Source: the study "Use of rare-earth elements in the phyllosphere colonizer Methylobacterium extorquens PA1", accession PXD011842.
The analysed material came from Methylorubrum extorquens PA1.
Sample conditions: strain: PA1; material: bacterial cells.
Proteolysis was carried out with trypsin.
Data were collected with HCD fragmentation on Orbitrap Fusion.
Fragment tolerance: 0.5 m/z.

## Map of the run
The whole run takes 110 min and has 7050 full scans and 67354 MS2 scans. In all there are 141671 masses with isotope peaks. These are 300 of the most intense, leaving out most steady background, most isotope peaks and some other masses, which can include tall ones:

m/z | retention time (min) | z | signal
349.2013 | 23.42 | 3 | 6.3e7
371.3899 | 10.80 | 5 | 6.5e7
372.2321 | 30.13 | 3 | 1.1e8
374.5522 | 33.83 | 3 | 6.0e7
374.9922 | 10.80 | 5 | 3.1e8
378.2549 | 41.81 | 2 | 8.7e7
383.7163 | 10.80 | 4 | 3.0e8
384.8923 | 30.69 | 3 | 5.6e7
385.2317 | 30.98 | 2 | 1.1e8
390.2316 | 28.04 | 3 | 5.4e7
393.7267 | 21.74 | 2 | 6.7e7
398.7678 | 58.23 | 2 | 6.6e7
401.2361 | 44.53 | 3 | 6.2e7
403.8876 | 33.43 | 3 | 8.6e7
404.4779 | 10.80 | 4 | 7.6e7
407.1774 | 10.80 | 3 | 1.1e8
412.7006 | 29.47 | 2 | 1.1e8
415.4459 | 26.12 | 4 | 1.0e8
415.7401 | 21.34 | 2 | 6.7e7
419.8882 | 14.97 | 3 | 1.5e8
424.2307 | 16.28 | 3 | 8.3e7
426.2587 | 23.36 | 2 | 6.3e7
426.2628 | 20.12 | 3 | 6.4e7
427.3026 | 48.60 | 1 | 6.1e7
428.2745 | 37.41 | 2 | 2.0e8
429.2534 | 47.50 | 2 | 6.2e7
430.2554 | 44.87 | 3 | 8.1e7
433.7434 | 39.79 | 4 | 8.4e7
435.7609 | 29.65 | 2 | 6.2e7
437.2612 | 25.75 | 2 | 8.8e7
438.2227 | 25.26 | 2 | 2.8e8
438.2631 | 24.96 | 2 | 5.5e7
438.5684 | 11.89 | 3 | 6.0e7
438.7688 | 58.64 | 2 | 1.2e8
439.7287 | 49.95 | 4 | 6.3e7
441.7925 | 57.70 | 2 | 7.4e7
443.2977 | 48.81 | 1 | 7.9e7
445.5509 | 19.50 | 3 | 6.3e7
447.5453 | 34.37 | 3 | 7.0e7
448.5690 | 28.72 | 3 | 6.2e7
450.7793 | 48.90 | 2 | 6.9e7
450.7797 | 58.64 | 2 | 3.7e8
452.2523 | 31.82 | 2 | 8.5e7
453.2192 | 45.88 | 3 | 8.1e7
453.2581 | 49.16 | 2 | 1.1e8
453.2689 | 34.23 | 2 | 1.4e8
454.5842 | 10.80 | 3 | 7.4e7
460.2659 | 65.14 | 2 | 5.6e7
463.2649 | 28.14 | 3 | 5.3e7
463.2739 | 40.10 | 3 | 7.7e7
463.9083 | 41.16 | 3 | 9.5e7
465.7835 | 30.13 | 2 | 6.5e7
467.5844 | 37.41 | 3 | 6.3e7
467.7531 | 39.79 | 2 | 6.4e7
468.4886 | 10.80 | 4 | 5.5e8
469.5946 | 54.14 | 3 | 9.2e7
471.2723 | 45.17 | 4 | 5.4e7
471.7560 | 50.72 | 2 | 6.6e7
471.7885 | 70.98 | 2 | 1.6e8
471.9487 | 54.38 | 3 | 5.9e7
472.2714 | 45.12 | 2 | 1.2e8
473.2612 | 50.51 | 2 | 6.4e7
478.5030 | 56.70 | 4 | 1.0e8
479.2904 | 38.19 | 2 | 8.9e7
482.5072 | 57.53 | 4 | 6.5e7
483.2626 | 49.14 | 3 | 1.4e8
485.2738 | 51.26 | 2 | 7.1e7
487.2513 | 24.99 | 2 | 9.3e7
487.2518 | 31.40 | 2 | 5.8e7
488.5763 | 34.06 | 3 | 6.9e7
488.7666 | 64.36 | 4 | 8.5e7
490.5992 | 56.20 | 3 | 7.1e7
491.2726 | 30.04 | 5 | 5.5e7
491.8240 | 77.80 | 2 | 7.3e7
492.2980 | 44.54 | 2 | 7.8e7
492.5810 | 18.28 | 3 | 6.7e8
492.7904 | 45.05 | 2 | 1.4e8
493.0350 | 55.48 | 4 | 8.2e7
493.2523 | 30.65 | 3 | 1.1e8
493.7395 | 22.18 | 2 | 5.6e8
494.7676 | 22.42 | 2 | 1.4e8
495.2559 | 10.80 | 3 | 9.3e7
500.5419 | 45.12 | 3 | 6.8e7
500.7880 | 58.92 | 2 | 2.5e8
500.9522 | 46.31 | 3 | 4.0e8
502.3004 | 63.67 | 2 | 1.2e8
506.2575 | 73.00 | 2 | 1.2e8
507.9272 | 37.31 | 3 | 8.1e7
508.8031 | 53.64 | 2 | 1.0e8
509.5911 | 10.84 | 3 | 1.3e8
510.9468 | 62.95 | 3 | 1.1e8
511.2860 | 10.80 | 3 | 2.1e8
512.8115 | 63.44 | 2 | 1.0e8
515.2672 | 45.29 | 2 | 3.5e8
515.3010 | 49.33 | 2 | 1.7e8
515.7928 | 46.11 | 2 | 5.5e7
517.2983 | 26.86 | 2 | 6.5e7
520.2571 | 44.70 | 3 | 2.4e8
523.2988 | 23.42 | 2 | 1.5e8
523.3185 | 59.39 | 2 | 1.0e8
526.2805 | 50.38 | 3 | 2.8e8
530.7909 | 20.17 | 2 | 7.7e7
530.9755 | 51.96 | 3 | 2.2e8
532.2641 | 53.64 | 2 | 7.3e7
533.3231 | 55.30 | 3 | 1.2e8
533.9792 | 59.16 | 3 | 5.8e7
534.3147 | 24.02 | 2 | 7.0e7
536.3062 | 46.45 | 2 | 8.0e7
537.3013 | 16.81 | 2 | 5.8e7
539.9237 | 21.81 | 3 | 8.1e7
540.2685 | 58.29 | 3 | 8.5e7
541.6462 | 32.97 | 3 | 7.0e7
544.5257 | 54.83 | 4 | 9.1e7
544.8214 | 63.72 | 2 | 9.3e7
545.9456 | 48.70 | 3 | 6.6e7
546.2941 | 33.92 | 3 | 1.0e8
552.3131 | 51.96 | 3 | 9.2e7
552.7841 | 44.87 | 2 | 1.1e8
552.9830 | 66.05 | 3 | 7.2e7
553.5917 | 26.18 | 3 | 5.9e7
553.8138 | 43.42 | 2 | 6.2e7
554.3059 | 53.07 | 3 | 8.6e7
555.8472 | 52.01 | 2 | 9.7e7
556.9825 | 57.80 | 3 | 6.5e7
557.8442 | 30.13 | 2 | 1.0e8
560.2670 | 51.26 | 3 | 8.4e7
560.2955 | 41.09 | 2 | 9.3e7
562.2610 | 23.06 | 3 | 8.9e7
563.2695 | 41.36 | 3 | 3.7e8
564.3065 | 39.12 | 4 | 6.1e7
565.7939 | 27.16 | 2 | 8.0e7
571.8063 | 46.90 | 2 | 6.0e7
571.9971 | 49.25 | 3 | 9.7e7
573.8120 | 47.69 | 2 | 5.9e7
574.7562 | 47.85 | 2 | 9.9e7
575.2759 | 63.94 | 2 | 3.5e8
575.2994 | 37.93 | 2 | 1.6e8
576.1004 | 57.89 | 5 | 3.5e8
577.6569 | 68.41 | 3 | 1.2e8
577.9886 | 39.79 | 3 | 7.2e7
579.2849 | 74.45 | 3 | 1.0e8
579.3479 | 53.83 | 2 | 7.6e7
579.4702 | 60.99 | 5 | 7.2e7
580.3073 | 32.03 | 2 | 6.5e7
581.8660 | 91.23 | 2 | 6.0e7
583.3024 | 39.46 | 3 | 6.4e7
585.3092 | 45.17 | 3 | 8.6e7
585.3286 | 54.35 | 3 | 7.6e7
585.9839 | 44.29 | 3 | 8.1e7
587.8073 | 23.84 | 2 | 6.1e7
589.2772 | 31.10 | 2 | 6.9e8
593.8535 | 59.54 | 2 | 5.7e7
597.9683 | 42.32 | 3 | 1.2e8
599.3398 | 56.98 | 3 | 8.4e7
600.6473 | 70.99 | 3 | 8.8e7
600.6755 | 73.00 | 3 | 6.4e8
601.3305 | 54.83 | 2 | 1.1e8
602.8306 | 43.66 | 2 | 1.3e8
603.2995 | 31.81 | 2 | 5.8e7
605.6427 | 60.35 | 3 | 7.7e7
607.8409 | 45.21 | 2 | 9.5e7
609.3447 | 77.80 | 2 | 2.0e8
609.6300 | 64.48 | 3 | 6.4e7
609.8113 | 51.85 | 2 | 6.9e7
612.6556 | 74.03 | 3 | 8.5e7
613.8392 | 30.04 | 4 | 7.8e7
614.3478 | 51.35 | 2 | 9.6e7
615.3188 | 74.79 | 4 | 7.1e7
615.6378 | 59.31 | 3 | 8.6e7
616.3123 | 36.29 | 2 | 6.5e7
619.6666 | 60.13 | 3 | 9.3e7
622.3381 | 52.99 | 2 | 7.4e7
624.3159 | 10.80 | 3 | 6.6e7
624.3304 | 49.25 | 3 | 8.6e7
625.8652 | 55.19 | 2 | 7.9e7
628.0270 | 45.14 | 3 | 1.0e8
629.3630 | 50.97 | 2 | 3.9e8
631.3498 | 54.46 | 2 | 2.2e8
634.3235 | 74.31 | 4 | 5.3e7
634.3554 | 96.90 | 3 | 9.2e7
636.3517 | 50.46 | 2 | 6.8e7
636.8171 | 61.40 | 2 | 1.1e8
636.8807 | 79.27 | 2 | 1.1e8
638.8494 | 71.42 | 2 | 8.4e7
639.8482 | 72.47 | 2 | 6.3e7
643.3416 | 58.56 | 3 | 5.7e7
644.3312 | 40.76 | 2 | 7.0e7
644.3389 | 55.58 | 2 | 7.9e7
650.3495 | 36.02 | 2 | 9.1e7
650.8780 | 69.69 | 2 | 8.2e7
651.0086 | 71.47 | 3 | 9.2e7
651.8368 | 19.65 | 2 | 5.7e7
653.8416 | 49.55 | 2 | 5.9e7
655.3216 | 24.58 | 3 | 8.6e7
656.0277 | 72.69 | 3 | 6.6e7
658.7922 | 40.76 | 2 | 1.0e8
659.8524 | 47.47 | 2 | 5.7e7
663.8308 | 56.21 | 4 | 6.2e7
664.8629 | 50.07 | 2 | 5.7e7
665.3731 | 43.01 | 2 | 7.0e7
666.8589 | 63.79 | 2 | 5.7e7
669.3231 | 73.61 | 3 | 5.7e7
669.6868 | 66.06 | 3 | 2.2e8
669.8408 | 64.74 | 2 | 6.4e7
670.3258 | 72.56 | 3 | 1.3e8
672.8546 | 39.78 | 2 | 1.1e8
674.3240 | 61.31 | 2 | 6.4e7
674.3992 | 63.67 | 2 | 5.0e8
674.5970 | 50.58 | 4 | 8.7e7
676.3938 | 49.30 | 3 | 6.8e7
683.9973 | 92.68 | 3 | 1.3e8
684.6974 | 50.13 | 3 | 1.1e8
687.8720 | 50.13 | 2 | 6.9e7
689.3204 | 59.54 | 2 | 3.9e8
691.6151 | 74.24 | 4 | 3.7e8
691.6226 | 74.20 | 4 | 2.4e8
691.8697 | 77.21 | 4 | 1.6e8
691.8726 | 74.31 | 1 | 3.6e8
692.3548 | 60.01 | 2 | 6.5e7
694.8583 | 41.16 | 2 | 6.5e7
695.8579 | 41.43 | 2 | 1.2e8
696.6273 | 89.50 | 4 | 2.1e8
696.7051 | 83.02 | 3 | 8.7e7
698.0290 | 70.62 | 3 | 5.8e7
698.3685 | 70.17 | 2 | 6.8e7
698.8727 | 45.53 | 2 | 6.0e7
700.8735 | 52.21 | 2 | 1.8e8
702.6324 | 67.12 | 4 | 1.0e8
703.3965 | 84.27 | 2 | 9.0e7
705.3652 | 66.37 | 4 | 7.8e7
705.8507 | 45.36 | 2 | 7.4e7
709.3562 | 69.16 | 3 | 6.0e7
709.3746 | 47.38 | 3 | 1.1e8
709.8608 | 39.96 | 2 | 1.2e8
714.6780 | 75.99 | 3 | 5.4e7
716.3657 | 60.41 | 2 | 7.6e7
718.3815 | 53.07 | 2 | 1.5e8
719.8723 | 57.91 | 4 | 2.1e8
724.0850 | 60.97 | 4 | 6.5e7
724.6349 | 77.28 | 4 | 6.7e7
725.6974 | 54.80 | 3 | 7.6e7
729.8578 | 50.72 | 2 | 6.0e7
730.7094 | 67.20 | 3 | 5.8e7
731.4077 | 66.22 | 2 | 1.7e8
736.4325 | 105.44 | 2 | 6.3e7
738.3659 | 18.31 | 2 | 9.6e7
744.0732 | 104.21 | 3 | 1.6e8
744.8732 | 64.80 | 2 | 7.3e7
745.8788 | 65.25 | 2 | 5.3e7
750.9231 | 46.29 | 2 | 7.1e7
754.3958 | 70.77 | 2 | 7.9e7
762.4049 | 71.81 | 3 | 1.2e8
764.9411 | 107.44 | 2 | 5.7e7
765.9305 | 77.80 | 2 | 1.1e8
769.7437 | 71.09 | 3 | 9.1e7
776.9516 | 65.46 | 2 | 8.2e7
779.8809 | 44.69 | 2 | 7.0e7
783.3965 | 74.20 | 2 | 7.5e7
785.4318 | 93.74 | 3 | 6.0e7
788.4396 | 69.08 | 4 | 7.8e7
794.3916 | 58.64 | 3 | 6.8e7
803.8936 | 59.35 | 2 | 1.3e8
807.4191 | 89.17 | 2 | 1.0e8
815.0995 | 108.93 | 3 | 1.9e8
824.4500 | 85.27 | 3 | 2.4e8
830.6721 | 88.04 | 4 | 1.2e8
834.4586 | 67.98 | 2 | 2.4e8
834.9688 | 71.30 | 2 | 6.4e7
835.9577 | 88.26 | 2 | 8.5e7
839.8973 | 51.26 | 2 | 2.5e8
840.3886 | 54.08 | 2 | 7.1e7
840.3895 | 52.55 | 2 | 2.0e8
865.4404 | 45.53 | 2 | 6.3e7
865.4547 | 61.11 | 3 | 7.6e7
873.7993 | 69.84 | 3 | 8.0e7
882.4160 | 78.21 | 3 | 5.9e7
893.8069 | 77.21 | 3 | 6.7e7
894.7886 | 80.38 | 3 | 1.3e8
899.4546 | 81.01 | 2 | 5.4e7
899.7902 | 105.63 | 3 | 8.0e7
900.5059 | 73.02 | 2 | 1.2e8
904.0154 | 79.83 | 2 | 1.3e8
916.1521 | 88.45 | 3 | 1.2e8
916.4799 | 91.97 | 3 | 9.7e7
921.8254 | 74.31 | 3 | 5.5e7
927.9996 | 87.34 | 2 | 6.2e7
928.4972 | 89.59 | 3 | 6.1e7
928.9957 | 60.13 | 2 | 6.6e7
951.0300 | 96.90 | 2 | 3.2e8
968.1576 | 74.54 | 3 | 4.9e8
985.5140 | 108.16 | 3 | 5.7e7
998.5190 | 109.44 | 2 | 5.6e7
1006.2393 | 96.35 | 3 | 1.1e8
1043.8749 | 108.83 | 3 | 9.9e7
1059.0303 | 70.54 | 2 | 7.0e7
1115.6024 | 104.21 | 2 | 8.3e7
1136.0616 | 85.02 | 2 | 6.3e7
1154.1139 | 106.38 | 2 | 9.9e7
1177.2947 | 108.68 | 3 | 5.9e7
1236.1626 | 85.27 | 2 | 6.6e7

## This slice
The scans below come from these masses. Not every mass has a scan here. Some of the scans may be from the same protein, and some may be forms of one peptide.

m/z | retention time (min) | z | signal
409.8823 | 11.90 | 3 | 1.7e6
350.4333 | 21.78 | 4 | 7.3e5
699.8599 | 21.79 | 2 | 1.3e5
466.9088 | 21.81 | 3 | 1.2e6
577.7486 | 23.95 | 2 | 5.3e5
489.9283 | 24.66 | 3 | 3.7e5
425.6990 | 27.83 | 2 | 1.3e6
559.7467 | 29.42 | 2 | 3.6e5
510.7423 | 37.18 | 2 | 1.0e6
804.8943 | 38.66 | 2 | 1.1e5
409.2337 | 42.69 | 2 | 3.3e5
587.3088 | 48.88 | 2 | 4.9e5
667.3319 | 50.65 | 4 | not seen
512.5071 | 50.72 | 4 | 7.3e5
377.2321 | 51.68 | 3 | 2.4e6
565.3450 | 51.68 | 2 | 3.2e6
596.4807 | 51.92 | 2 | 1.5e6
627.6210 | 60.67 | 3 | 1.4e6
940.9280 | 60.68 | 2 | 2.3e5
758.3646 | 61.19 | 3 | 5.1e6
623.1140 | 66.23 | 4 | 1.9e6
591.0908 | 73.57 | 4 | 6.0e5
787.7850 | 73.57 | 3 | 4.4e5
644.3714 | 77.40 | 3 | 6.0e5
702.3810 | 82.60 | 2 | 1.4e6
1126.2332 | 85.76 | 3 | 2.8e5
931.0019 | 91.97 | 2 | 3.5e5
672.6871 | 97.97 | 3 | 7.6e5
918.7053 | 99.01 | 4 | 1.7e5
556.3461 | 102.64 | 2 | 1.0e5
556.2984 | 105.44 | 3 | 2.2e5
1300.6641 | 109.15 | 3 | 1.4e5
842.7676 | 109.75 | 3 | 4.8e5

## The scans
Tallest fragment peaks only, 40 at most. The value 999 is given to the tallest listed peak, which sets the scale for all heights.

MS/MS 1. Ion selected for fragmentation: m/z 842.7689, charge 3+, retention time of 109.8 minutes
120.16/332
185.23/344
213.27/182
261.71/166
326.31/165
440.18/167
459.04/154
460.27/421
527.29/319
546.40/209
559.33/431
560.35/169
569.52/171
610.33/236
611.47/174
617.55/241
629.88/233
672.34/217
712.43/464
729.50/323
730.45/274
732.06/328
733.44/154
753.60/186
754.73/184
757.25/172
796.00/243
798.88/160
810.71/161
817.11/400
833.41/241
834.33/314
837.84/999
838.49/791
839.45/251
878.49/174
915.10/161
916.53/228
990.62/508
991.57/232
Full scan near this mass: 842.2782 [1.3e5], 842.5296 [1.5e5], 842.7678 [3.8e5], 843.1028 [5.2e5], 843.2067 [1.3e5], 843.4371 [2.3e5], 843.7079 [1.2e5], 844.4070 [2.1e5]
Peptide call: DPLNEYKSEAFELFNGLVTALR (99%)
From: Protein translocase subunit SecA (secA, B7KUB4, Methylorubrum extorquens)
Ion assignments:
* 460.27 = y4
* 559.33 = y5
* 672.34 = y6
* 729.50 = y7
* 990.62 = y9
* 834.33 = y15^2
* 213.27 = b2
* 326.31 = b3
* 440.18 = b4
* 732.06 = b6
* 712.43 = b12^2
* 185.23 = a2
* 120.16 = imm F
* 560.35 = y5+i
* 991.57 = y9+i

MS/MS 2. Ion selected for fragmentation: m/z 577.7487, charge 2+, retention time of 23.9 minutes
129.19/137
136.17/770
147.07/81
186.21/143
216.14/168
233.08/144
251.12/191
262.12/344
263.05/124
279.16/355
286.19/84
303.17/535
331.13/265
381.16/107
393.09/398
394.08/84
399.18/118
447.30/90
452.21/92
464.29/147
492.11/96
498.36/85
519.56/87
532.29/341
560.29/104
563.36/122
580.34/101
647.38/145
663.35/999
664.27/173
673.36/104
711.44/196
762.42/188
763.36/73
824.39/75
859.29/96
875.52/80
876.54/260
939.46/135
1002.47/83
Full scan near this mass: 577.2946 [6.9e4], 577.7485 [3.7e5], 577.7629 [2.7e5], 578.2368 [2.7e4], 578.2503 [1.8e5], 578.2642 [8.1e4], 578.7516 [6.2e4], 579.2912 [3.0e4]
Peptide call: YDNVMNDQR (99%)
From: Protein translocase subunit SecA (secA, B7KUB4, Methylorubrum extorquens)
Ion assignments:
* 303.17 = y2
* 532.29 = y4
* 663.35 = y5
* 762.42 = y6
* 876.54 = y7
* 279.16 = b2
* 393.09 = b3
* 492.11 = b4
* 286.19 = y2-NH3
* 251.12 = a2
* 464.29 = a4
* 824.39 = a7
* 394.08 = b3+i
* 664.27 = y5+i
* 763.36 = y6+i

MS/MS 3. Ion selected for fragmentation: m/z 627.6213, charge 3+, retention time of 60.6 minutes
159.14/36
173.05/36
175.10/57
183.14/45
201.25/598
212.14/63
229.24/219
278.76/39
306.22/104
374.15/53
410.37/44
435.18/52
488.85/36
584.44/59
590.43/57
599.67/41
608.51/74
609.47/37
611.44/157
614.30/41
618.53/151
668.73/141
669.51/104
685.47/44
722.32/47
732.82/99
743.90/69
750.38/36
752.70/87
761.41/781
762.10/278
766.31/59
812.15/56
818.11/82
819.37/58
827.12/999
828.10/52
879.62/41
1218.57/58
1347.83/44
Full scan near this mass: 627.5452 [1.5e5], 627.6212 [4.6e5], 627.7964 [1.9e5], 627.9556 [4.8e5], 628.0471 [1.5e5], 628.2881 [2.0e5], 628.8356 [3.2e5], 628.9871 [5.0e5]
Peptide call: DLMGQDSVRETVDEMR (99%)
From: Protein translocase subunit SecA (secA, B7KUB4, Methylorubrum extorquens)
Ion assignments:
* 175.10 = y1
* 306.22 = y2
* 435.18 = y3
* 750.38 = y6
* 879.62 = y7
* 611.44 = y10^2
* 668.73 = y11^2
* 732.82 = y12^2
* 761.41 = y13^2
* 827.12 = y14^2
* 229.24 = b2
* 818.11 = y14-H2O^2
* 201.25 = a2
* 752.70 = y13-H2O^2 or y13-NH3^2

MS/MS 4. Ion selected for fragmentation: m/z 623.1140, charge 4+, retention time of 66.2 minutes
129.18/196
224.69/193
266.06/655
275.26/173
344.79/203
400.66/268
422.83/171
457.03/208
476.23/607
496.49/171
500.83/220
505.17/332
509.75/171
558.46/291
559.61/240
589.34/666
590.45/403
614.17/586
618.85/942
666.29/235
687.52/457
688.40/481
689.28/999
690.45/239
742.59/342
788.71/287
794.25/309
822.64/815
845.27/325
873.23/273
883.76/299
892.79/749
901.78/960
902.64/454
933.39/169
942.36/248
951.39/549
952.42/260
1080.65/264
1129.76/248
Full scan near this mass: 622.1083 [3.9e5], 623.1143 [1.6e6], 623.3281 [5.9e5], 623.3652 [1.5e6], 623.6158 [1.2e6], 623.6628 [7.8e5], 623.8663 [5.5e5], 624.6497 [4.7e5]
Peptide call: HQPILVGTGSIEKSELIGELLKK (99%)
From: Protein translocase subunit SecA (secA, B7KUB4, Methylorubrum extorquens)
Ion assignments:
* 275.26 = y2
* 687.52 = y6
* 400.66 = y7^2
* 1129.76 = y10
* 500.83 = y13^3
* 794.25 = y14^2
* 822.64 = y15^2
* 873.23 = y16^2
* 901.78 = y17^2
* 951.39 = y18^2
* 266.06 = b2
* 476.23 = b4
* 589.34 = b5
* 688.40 = b6
* 344.79 = b6^2
* 788.71 = b15^2
* 845.27 = b16^2
* 129.18 = y1-H2O or y2-H2O^2
* 618.85 = prec-H2O^4

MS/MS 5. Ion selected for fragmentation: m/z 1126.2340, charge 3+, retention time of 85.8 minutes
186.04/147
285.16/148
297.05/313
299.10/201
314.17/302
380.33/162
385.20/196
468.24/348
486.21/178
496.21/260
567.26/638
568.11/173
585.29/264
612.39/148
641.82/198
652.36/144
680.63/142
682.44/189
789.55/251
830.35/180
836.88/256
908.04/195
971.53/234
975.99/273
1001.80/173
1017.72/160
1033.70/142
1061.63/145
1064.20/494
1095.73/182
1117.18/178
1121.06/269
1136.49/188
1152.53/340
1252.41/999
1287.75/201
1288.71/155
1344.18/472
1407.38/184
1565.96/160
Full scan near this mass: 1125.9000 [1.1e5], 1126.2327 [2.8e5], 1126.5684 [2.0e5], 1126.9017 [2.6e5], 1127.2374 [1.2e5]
Peptide call: unknown

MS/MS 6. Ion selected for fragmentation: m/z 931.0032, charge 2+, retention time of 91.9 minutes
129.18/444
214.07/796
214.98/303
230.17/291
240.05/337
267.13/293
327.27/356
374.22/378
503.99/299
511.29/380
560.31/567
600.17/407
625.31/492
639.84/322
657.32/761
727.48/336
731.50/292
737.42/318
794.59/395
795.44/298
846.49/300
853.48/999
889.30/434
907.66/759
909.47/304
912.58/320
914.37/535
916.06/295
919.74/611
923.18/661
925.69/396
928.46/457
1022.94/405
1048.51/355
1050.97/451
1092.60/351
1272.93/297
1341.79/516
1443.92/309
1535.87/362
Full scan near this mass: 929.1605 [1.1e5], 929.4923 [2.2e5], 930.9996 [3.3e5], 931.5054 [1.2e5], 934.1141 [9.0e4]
Peptide call: (carb)-LGLEQGEAIIHPWINK (80%); or something else (20%)
From: Protein translocase subunit SecA (secA, B7KUB4, Methylorubrum extorquens), if the peptide is right
Ion assignments:
* 374.22 = y3
* 560.31 = y4
* 657.32 = y5
* 794.59 = y6
* 907.66 = y7
* 511.29 = y8^2
* 639.84 = y11^2
* 214.07 = b2
* 327.27 = b3
* 129.18 = a1 or y1-H2O

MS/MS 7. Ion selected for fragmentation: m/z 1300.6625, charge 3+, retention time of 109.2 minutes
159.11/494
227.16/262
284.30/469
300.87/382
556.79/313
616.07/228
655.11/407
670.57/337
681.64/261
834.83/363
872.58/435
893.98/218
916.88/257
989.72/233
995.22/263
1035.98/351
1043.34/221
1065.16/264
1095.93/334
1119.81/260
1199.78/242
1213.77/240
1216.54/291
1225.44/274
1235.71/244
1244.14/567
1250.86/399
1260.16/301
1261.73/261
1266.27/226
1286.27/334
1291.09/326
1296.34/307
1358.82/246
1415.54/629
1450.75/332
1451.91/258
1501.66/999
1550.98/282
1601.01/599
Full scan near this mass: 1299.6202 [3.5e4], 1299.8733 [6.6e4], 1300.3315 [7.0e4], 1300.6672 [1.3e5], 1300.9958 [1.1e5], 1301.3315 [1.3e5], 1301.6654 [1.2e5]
Peptide call: WNLGDLTVTALNDGWFQGSLDLVTGIPRDEAGALQ(deam)R (45%); or WNLGDLTVTALNDGWFQ(deam)GSLDLVTGIPRDEAGALQR (20%); or WNLGDLTVTALN(deam)DGWFQGSLDLVTGIPRDEAGALQR (10%); or something else (25%)
Same sequence; the site is what is uncertain.
From: Putative metallo-beta-lactamase family protein (TK0001_3730, A0A2N9ASS6, Methylorubrum extorquens), if the peptide is right
Ion assignments for the first candidate:
* 616.07 = y6
* 1244.14 = y23^2
* 1358.82 = y25^2
* 1415.54 = y26^2
* 1450.75 = y27^2
* 1501.66 = y28^2
* 1550.98 = y29^2
* 995.22 = b18^2
* 159.11 = imm W

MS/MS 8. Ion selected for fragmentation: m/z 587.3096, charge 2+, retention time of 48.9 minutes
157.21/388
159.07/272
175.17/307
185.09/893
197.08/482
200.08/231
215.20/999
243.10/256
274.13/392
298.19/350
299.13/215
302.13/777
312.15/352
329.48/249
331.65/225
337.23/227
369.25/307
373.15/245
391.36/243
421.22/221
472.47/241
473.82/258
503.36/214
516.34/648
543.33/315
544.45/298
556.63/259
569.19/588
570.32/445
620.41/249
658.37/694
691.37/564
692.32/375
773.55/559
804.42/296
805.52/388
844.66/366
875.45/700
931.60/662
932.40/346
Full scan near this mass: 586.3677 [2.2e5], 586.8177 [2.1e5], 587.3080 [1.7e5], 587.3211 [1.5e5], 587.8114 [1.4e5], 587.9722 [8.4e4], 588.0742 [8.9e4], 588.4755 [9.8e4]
Peptide call: ELSADAAVLER (99%)
From: Protein translocase subunit SecA (secA, B7KUB4, Methylorubrum extorquens)
Ion assignments:
* 175.17 = y1
* 773.55 = y7
* 844.66 = y8
* 931.60 = y9
* 243.10 = b2
* 157.21 = y1-H2O
* 312.15 = b3-H2O
* 215.20 = a2
* 302.13 = a3
* 516.34 = b5 or y4
* 658.37 = y6 or b7
* 932.40 = y9+i

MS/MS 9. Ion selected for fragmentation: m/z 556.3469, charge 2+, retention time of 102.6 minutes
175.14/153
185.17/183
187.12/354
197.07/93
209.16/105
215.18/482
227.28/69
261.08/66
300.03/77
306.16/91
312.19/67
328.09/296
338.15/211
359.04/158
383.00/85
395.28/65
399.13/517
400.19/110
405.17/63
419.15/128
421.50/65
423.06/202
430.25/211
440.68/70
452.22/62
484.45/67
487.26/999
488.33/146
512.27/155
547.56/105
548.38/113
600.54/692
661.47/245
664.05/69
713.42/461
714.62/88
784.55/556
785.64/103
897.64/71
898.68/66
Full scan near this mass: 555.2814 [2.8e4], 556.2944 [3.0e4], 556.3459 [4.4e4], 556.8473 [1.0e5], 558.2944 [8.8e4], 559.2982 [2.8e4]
Peptide call: DVIALLGAALR (99%)
From: Gene transfer agent family protein (TK0001_4594, A0A2N9AV29, Methylorubrum extorquens)
Ion assignments:
* 175.14 = y1
* 359.04 = y3
* 430.25 = y4
* 487.26 = y5
* 600.54 = y6
* 713.42 = y7
* 784.55 = y8
* 897.64 = y9
* 215.18 = b2
* 328.09 = b3
* 399.13 = b4
* 512.27 = b5
* 197.07 = b2-H2O
* 187.12 = a2
* 300.03 = a3
* 547.56 = prec-H2O^2
* 400.19 = b4+i
* 488.33 = y5+i
* 785.64 = y8+i

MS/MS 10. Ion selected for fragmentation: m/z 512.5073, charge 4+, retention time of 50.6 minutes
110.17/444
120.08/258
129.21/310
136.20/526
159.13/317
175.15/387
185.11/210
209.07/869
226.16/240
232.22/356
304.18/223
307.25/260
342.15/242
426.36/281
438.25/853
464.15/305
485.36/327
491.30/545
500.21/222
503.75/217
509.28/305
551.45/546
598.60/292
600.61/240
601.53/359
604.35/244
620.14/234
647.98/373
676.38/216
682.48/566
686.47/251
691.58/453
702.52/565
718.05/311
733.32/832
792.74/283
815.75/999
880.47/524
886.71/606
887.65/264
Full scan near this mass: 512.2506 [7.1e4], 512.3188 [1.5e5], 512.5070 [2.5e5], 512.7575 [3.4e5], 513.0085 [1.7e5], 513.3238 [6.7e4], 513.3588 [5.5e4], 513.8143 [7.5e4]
Peptide call: KPVLIDSGYGHFGPDTMGR (99%)
From: Putative metallo-beta-lactamase family protein (TK0001_3730, A0A2N9ASS6, Methylorubrum extorquens)
Ion assignments:
* 175.15 = y1
* 232.22 = y2
* 464.15 = y4
* 676.38 = y6
* 733.32 = y7
* 880.47 = y8
* 509.28 = y9^2
* 647.98 = y12^2
* 691.58 = y13^2
* 226.16 = b2
* 438.25 = b4
* 551.45 = b5
* 686.47 = b13^2
* 792.74 = b15^2
* 307.25 = b3-H2O
* 110.17 = imm H
* 120.08 = imm F
* 136.20 = imm Y

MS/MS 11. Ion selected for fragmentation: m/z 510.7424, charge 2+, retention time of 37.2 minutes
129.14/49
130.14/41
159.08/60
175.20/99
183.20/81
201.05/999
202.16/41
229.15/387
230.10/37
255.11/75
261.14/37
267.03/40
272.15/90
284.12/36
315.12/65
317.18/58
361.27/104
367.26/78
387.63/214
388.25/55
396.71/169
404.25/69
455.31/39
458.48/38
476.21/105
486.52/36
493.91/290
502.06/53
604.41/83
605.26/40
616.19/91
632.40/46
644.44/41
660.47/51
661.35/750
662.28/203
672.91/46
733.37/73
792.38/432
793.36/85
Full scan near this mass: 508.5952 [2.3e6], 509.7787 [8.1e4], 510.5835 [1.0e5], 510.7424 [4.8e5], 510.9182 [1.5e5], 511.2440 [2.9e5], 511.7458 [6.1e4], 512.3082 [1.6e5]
Compared with scan 3, the neutral mass is about 860.37 Da lighter. The peaks in common include that scan's b2 and y1. Shifted by that mass, divided by the ion's charge: that scan's y14^2 to 396.71 (y7^2 here).
Peptide call: DLMGQDSVR (99%)
From: Protein translocase subunit SecA (secA, B7KUB4, Methylorubrum extorquens)
Ion assignments:
* 175.20 = y1
* 361.27 = y3
* 476.21 = y4
* 604.41 = y5
* 661.35 = y6
* 792.38 = y7
* 396.71 = y7^2
* 229.15 = b2
* 201.05 = a2
* 605.26 = y5+i
* 662.28 = y6+i
* 793.36 = y7+i

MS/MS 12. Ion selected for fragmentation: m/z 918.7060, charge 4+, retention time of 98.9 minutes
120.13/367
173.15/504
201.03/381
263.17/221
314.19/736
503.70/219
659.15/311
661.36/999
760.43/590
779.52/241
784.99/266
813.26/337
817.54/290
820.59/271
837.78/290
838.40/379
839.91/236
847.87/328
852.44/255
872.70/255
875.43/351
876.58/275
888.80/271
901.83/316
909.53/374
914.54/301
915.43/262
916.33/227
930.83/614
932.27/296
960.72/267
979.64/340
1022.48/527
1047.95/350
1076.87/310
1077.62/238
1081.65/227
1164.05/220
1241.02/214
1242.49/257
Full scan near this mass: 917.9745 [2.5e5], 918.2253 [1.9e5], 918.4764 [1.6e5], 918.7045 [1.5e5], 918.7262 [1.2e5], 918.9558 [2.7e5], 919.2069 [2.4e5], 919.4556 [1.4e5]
Peptide call: SLLMWTDVVHMPAIQFKQPEAGVAFDVDGDQAR (90%)
From: Putative metallo-beta-lactamase family protein (TK0001_3730, A0A2N9ASS6, Methylorubrum extorquens)
Ion assignments:
* 661.36 = y6
* 760.43 = y7
* 875.43 = y8
* 1022.48 = y9
* 837.78 = y16^2
* 901.83 = y17^2
* 909.53 = y25^3
* 1076.87 = y29^3
* 201.03 = b2
* 314.19 = b3
* 784.99 = b20^3
* 1241.02 = b22^2
* 173.15 = a2
* 914.54 = prec-H2O^4
* 120.13 = imm F

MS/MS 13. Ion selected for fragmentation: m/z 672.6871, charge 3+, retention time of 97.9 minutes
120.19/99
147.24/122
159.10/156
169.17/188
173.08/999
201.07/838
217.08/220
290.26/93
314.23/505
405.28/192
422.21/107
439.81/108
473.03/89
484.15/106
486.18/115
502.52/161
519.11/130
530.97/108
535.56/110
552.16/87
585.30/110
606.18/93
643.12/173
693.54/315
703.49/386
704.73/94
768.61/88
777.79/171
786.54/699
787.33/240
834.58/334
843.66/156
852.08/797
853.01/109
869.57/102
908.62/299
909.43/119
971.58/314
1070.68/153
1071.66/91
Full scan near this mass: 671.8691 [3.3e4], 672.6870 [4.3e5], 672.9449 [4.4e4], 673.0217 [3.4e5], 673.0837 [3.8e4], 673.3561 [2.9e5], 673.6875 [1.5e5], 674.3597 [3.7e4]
Peptide call: SLLMWTDVVHMPAIQFK (99%)
From: Putative metallo-beta-lactamase family protein (TK0001_3730, A0A2N9ASS6, Methylorubrum extorquens)
Ion assignments:
* 147.24 = y1
* 422.21 = y3
* 535.56 = y4
* 703.49 = y6
* 834.58 = y7
* 971.58 = y8
* 486.18 = y8^2
* 1070.68 = y9
* 585.30 = y10^2
* 643.12 = y11^2
* 693.54 = y12^2
* 786.54 = y13^2
* 852.08 = y14^2
* 908.62 = y15^2
* 201.07 = b2
* 314.23 = b3
* 405.28 = y3-NH3
* 173.08 = a2
* 606.18 = y15^3 or y5
* 120.19 = imm F
* 159.10 = imm W
* 1071.66 = y9+i

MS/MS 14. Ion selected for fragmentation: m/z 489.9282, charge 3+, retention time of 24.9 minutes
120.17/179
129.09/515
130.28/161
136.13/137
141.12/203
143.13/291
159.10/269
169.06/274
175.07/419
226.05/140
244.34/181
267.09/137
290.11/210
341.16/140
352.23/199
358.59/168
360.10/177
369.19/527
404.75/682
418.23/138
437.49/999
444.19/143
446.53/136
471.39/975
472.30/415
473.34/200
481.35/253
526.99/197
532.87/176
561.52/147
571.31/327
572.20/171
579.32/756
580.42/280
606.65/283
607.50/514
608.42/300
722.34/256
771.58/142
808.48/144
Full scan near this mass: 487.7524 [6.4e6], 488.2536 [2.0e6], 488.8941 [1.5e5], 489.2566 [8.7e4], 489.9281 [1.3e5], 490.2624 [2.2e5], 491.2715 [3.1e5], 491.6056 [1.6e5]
Peptide call: TGPAAEPAGHPLPPR (99%)
From: Molybdopterin-synthase adenylyltransferase (Mchl_1914, B7KVA6, Methylorubrum extorquens)
Ion assignments:
* 175.07 = y1
* 369.19 = y3
* 579.32 = y5
* 290.11 = y5^2
* 471.39 = y9^2
* 571.31 = y11^2
* 606.65 = y12^2
* 437.49 = y13^3
* 159.10 = b2
* 141.12 = b2-H2O
* 580.42 = y5+i

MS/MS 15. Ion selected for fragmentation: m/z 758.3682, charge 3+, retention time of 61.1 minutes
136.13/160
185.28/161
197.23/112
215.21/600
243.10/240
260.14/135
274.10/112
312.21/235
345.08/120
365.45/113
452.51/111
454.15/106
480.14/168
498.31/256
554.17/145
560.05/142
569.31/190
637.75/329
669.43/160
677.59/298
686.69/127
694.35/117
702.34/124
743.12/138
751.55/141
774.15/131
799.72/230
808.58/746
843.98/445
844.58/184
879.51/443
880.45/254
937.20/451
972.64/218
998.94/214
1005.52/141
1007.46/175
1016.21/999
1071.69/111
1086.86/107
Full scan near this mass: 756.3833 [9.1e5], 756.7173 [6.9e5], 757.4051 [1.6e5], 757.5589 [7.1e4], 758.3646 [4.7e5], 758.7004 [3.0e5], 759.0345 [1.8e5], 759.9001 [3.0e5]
Peptide call: ELSADAAVLERNPDDASTWGR (99%)
From: Protein translocase subunit SecA (secA, B7KUB4, Methylorubrum extorquens)
Ion assignments:
* 260.14 = y4^2
* 454.15 = y8^2
* 560.05 = y10^2
* 637.75 = y11^2
* 702.34 = y12^2
* 808.58 = y14^2
* 843.98 = y15^2
* 879.51 = y16^2
* 937.20 = y17^2
* 972.64 = y18^2
* 1016.21 = y19^2
* 243.10 = b2
* 312.21 = b3-H2O
* 498.31 = b5-H2O
* 215.21 = a2
* 569.31 = b6-H2O or b11-H2O^2

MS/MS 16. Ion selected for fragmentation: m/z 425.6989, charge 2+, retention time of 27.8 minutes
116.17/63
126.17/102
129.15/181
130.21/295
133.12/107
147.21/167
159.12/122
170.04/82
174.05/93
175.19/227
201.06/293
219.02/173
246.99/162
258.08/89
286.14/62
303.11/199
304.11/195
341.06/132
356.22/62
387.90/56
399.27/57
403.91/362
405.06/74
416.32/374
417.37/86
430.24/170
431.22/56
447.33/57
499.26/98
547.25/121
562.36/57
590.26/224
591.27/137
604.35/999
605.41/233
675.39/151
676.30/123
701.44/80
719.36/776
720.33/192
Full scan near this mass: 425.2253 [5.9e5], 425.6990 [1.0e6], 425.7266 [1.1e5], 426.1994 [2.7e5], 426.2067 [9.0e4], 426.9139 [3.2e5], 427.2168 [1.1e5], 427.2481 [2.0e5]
Peptide call: MDGMLQR (99%)
From: Protein translocase subunit SecA (secA, B7KUB4, Methylorubrum extorquens)
Ion assignments:
* 175.19 = y1
* 303.11 = y2
* 416.32 = y3
* 547.25 = y4
* 604.35 = y5
* 719.36 = y6
* 246.99 = b2
* 304.11 = b3
* 399.27 = y3-NH3
* 701.44 = y6-H2O
* 219.02 = a2
* 417.37 = y3+i
* 605.41 = y5+i
* 720.33 = y6+i

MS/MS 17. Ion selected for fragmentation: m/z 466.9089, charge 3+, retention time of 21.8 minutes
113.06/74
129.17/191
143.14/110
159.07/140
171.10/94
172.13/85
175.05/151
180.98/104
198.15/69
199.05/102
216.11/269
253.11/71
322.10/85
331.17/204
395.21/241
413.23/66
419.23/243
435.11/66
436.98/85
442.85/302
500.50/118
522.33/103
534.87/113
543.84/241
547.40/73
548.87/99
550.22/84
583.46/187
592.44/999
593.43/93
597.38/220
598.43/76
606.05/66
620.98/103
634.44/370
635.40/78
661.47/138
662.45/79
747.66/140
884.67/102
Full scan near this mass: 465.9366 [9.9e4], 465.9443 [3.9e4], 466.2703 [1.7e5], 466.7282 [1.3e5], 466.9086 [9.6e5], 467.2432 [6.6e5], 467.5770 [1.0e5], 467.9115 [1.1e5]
Peptide call: TNPSDHLSKPFR (99%)
From: Serine/threonine protein kinase (KEC54_22785, A0AAX3WCG6, Methylorubrum extorquens)
Ion assignments:
* 175.05 = y1
* 322.10 = y2
* 419.23 = y3
* 547.40 = y4
* 634.44 = y5
* 747.66 = y6
* 884.67 = y7
* 442.85 = y7^2
* 500.50 = y8^2
* 543.84 = y9^2
* 592.44 = y10^2
* 216.11 = b2
* 534.87 = y9-H2O^2
* 583.46 = y10-H2O^2
* 198.15 = b2-H2O
* 199.05 = b2-NH3
* 635.40 = y5+i

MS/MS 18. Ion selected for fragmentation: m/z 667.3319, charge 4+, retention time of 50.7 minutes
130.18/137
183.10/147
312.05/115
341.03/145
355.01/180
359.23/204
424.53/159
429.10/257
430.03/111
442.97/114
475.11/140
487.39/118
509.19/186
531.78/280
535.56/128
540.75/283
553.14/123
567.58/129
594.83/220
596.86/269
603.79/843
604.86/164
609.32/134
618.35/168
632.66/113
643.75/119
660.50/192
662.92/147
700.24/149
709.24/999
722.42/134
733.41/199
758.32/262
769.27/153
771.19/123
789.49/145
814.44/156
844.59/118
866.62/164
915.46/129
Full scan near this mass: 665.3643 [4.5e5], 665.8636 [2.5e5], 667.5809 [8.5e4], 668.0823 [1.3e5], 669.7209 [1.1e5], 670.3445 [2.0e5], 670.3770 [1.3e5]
Peptide call: HEGGELVSGITAVPLPGHTPGHC(cam)GMR (90%)
From: Putative metallo-beta-lactamase family protein (TK0001_3730, A0A2N9ASS6, Methylorubrum extorquens)
Ion assignments:
* 660.50 = y5
* 814.44 = y7
* 915.46 = y8
* 603.79 = y11^2
* 709.24 = y13^2
* 844.59 = y16^2
* 722.42 = b7
* 866.62 = b9

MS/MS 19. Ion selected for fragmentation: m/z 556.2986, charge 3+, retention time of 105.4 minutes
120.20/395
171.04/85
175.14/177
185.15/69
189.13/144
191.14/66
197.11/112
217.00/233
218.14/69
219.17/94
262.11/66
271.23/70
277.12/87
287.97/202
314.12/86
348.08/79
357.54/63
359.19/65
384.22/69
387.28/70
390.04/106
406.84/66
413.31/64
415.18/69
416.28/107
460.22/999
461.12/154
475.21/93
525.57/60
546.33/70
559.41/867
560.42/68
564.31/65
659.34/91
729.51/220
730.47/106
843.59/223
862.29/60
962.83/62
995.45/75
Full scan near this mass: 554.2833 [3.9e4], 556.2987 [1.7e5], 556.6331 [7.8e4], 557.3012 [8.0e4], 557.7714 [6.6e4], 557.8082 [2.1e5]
Relative to scan 1, the neutral mass is about 859.41 Da lighter. Recurring here: that scan's y4, y5 and y7.
Peptide call: SEAFELFNGLVTALR (99%)
From: Protein translocase subunit SecA (secA, B7KUB4, Methylorubrum extorquens)
Ion assignments:
* 175.14 = y1
* 359.19 = y3
* 460.22 = y4
* 559.41 = y5
* 729.51 = y7
* 843.59 = y8
* 217.00 = b2
* 564.31 = b5
* 995.45 = b9
* 659.34 = b6-H2O
* 189.13 = a2
* 287.97 = b3 or y2
* 120.20 = imm F
* 461.12 = y4+i
* 560.42 = y5+i
* 730.47 = y7+i

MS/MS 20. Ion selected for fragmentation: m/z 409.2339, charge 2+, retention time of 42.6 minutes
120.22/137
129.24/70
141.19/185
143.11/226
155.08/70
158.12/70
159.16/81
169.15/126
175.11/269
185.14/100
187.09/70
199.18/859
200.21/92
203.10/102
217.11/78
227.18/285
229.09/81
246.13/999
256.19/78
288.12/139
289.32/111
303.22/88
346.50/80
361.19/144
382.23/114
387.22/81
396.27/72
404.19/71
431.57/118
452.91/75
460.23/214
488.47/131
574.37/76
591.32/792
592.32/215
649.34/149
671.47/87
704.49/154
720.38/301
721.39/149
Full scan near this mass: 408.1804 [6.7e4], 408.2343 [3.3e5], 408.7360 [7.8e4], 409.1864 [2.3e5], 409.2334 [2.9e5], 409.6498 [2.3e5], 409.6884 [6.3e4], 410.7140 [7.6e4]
Peptide call: LLMVDAR (99%)
From: Molybdopterin-synthase adenylyltransferase (Mchl_1914, B7KVA6, Methylorubrum extorquens)
Ion assignments:
* 175.11 = y1
* 246.13 = y2
* 361.19 = y3
* 460.23 = y4
* 591.32 = y5
* 704.49 = y6
* 227.18 = b2
* 158.12 = y1-NH3
* 229.09 = y2-NH3
* 574.37 = y5-NH3
* 199.18 = a2
* 592.32 = y5+i

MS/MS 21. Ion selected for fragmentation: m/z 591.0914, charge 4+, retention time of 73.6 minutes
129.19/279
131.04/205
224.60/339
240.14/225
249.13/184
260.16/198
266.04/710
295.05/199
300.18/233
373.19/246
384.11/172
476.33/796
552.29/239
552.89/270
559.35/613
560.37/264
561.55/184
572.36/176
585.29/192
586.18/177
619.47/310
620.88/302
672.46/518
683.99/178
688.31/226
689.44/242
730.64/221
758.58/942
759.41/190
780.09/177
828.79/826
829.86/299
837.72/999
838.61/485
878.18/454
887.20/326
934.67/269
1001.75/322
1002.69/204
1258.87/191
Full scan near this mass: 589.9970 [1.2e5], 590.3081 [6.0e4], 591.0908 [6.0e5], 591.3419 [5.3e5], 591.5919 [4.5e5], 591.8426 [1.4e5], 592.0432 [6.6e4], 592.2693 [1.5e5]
Relative to scan 4, this peptide measures about 128.09 Da lighter. The peaks in common include scan 4's b2, b4 and b6. Moved by the same mass, divided by the ion's charge: scan 4's y6 to 559.35 (y5 here), y10 to 1001.75 (y9 here), y15^2 to 758.58 (y14^2 here), y17^2 to 837.72 (y16^2 here), y18^2 to 887.20 (y17^2 here).
Peptide call: HQPILVGTGSIEKSELIGELLK (99%)
From: Protein translocase subunit SecA (secA, B7KUB4, Methylorubrum extorquens)
Ion assignments:
* 260.16 = y2
* 559.35 = y5
* 672.46 = y6
* 1001.75 = y9
* 1258.87 = y11
* 758.58 = y14^2
* 837.72 = y16^2
* 887.20 = y17^2
* 266.04 = b2
* 476.33 = b4
* 295.05 = b5^2
* 688.31 = b6
* 552.29 = b11^2
* 129.19 = y1-H2O
* 878.18 = y17-H2O^2
* 934.67 = y18-H2O^2
* 249.13 = b2-NH3
* 572.36 = b5-NH3
* 780.09 = b15-H2O^2
* 373.19 = y3 or b7^2
* 620.88 = b18^3 or y11-H2O^2
* 560.37 = y5+i
* 1002.69 = y9+i

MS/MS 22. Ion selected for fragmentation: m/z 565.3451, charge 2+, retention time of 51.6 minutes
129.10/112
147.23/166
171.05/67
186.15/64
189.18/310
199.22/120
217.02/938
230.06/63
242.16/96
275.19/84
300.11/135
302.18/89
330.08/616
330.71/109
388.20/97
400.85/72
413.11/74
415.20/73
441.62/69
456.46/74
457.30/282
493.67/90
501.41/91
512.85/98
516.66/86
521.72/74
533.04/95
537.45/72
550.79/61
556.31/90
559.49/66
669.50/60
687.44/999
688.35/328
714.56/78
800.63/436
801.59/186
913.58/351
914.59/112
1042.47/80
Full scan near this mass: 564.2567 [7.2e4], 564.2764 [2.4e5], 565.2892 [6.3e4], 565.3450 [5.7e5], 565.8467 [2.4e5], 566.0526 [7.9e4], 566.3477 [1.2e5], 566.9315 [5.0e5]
Compared with scan 4, this peptide measures about 1359.75 Da lighter. Recurring here: that scan's y2, y6 and y7^2.
Peptide call: SELIGELLKK (99%)
From: Protein translocase subunit SecA (secA, B7KUB4, Methylorubrum extorquens)
Ion assignments:
* 147.23 = y1
* 275.19 = y2
* 388.20 = y3
* 501.41 = y4
* 687.44 = y6
* 800.63 = y7
* 400.85 = y7^2
* 913.58 = y8
* 457.30 = y8^2
* 1042.47 = y9
* 521.72 = y9^2
* 217.02 = b2
* 330.08 = b3
* 129.10 = y1-H2O
* 669.50 = y6-H2O
* 512.85 = y9-H2O^2
* 199.22 = b2-H2O
* 189.18 = a2
* 302.18 = a3
* 415.20 = a4
* 556.31 = prec-H2O^2
* 688.35 = y6+i
* 801.59 = y7+i
* 914.59 = y8+i

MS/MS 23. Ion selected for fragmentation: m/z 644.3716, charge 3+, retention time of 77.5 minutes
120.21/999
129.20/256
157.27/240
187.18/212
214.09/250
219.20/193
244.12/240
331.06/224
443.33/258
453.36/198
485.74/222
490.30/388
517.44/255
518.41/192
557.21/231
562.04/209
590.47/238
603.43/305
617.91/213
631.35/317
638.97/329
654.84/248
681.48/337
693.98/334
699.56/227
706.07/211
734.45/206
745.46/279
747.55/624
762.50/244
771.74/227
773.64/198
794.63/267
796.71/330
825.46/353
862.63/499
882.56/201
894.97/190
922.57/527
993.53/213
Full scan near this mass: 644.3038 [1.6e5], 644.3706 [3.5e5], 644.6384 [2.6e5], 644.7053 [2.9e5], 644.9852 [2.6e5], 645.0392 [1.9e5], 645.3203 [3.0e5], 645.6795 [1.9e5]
Peptide call: KPLVTAALGAFDGSLTTIR (99%)
From: Molybdopterin-synthase adenylyltransferase (Mchl_1914, B7KVA6, Methylorubrum extorquens)
Ion assignments:
* 490.30 = y4
* 603.43 = y5
* 862.63 = y8
* 796.71 = y16^2
* 681.48 = b7
* 794.63 = b8
* 922.57 = b10
* 157.27 = y1-H2O
* 747.55 = y7 or y15^2
* 120.21 = imm F

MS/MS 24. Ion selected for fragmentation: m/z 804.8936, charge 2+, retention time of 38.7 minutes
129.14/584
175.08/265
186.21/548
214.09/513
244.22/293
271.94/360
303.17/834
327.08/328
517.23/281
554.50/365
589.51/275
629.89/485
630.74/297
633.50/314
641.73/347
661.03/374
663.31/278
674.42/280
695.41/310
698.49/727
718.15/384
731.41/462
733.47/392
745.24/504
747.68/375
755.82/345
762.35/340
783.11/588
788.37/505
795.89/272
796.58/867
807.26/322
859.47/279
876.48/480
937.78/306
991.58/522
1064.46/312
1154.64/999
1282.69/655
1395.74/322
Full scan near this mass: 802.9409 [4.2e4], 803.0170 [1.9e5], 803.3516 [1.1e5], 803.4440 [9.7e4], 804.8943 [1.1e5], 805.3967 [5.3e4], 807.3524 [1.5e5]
Relative to scan 2, this peptide measures about 454.29 Da heavier. Recurring here: scan 2's y2, y5, y6 and y7. Moved by the same mass: that scan's b2 to 733.47 (b6 here).
Peptide call: NVLKYDNVMNDQR (99%)
From: Protein translocase subunit SecA (secA, B7KUB4, Methylorubrum extorquens)
Ion assignments:
* 175.08 = y1
* 303.17 = y2
* 663.31 = y5
* 762.35 = y6
* 876.48 = y7
* 991.58 = y8
* 1154.64 = y9
* 1282.69 = y10
* 641.73 = y10^2
* 1395.74 = y11
* 698.49 = y11^2
* 214.09 = b2
* 327.08 = b3
* 733.47 = b6
* 718.15 = b12^2
* 859.47 = y7-NH3
* 186.21 = a2
* 795.89 = prec-H2O^2

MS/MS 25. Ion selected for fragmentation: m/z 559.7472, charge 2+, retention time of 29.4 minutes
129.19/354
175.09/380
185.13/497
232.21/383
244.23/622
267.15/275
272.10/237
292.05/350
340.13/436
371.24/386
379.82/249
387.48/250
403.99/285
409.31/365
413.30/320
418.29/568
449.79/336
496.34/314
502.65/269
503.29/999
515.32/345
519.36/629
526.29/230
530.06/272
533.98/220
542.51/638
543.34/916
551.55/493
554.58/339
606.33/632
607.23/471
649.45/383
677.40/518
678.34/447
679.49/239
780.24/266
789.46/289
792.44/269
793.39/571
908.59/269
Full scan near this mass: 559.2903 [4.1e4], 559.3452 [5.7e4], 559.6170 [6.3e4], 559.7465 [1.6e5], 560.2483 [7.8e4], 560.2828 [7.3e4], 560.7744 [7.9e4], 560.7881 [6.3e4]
Peptide call: NPDDASTWGR (99%)
From: Protein translocase subunit SecA (secA, B7KUB4, Methylorubrum extorquens)
Ion assignments:
* 175.09 = y1
* 232.21 = y2
* 418.29 = y3
* 519.36 = y4
* 606.33 = y5
* 677.40 = y6
* 792.44 = y7
* 502.65 = y9^2

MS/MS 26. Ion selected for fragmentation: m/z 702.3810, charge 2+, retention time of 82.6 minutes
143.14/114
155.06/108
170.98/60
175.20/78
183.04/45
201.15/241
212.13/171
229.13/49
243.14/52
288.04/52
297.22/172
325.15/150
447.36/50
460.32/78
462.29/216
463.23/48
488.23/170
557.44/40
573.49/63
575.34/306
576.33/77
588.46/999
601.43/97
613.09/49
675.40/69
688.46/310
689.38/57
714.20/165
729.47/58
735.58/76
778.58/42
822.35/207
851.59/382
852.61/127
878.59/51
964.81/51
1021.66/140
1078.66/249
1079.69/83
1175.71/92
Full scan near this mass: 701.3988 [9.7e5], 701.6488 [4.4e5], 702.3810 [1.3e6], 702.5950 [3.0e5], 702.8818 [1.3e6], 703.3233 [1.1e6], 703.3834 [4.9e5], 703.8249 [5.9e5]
Peptide call: DLPGGLYIIGTER (99%)
From: Protein translocase subunit SecA (secA, B7KUB4, Methylorubrum extorquens)
Ion assignments:
* 175.20 = y1
* 462.29 = y4
* 575.34 = y5
* 688.46 = y6
* 851.59 = y7
* 1021.66 = y9
* 1078.66 = y10
* 1175.71 = y11
* 588.46 = y11^2
* 229.13 = b2
* 557.44 = y5-H2O
* 212.13 = b2-NH3
* 201.15 = a2
* 463.23 = y4+i
* 576.33 = y5+i
* 689.38 = y6+i
* 852.61 = y7+i
* 1079.69 = y10+i

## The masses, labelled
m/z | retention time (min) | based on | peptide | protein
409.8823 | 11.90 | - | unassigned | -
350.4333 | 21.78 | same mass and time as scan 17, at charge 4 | TNPSDHLSKPFR | Serine/threonine protein kinase (A0AAX3WCG6)
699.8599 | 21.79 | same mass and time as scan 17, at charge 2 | TNPSDHLSKPFR | Serine/threonine protein kinase (A0AAX3WCG6)
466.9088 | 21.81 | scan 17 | TNPSDHLSKPFR | Serine/threonine protein kinase (A0AAX3WCG6)
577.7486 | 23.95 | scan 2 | YDNVMNDQR | secA
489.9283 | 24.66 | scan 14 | TGPAAEPAGHPLPPR | Molybdopterin-synthase adenylyltransferase (B7KVA6)
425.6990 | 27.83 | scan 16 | MDGMLQR | secA
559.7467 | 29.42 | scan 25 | NPDDASTWGR | secA
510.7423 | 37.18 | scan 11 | DLMGQDSVR | secA
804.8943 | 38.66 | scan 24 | NVLKYDNVMNDQR | secA
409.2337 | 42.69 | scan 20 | LLMVDAR | Molybdopterin-synthase adenylyltransferase (B7KVA6)
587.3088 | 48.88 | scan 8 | ELSADAAVLER | secA
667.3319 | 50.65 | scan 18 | HEGGELVSGITAVPLPGHTPGHC(cam)GMR | Putative metallo-beta-lactamase family protein (A0A2N9ASS6)
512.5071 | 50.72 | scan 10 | KPVLIDSGYGHFGPDTMGR | Putative metallo-beta-lactamase family protein (A0A2N9ASS6)
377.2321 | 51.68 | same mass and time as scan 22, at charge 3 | SELIGELLKK | secA
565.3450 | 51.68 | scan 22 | SELIGELLKK | secA
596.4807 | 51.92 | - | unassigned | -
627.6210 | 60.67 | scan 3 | DLMGQDSVRETVDEMR | secA
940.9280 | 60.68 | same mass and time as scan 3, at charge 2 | DLMGQDSVRETVDEMR | secA
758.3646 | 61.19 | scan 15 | ELSADAAVLERNPDDASTWGR | secA
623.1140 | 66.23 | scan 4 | HQPILVGTGSIEKSELIGELLKK | secA
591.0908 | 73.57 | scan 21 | HQPILVGTGSIEKSELIGELLK | secA
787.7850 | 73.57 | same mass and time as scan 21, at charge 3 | HQPILVGTGSIEKSELIGELLK | secA
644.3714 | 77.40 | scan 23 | KPLVTAALGAFDGSLTTIR | Molybdopterin-synthase adenylyltransferase (B7KVA6)
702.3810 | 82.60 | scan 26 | DLPGGLYIIGTER | secA
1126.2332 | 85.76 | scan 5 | unassigned | -
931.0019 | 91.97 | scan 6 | (carb)-LGLEQGEAIIHPWINK (uncertain) | secA, if the peptide is right
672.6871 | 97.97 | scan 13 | SLLMWTDVVHMPAIQFK | Putative metallo-beta-lactamase family protein (A0A2N9ASS6)
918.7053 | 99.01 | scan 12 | SLLMWTDVVHMPAIQFKQPEAGVAFDVDGDQAR | Putative metallo-beta-lactamase family protein (A0A2N9ASS6)
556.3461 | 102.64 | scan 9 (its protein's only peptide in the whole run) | DVIALLGAALR | Gene transfer agent family protein (A0A2N9AV29) (rests on one peptide)
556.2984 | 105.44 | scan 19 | SEAFELFNGLVTALR | secA
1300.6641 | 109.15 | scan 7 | WNLGDLTVTALNDGWFQGSLDLVTGIPRDEAGALQ(deam)R (only a guess) | Putative metallo-beta-lactamase family protein (A0A2N9ASS6), if the peptide is right
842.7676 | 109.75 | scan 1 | DPLNEYKSEAFELFNGLVTALR | secA

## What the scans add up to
- Scans 1, 2, 3, 4, 8, 11, 15, 16, 19, 21, 22, 24, 25 and 26: 14 peptides of Protein translocase subunit SecA (secA, B7KUB4, Methylorubrum extorquens). These scans cover residues 436-458, 582-594, 636-642, 677-689, 698-713, 830-851 and 924-944 of its 970 residues. Scan 6 may belong here too.
- Scans 10, 12, 13 and 18: 4 peptides of Putative metallo-beta-lactamase family protein (TK0001_3730, A0A2N9ASS6, Methylorubrum extorquens). These scans cover residues 72-90, 179-204 and 211-243 of its 293 residues. Scan 7 may belong here too.
- Scans 14, 20 and 23: 3 peptides of Molybdopterin-synthase adenylyltransferase (Mchl_1914, B7KVA6, Methylorubrum extorquens). These scans cover residues 149-167, 233-239 and 261-275 of its 275 residues.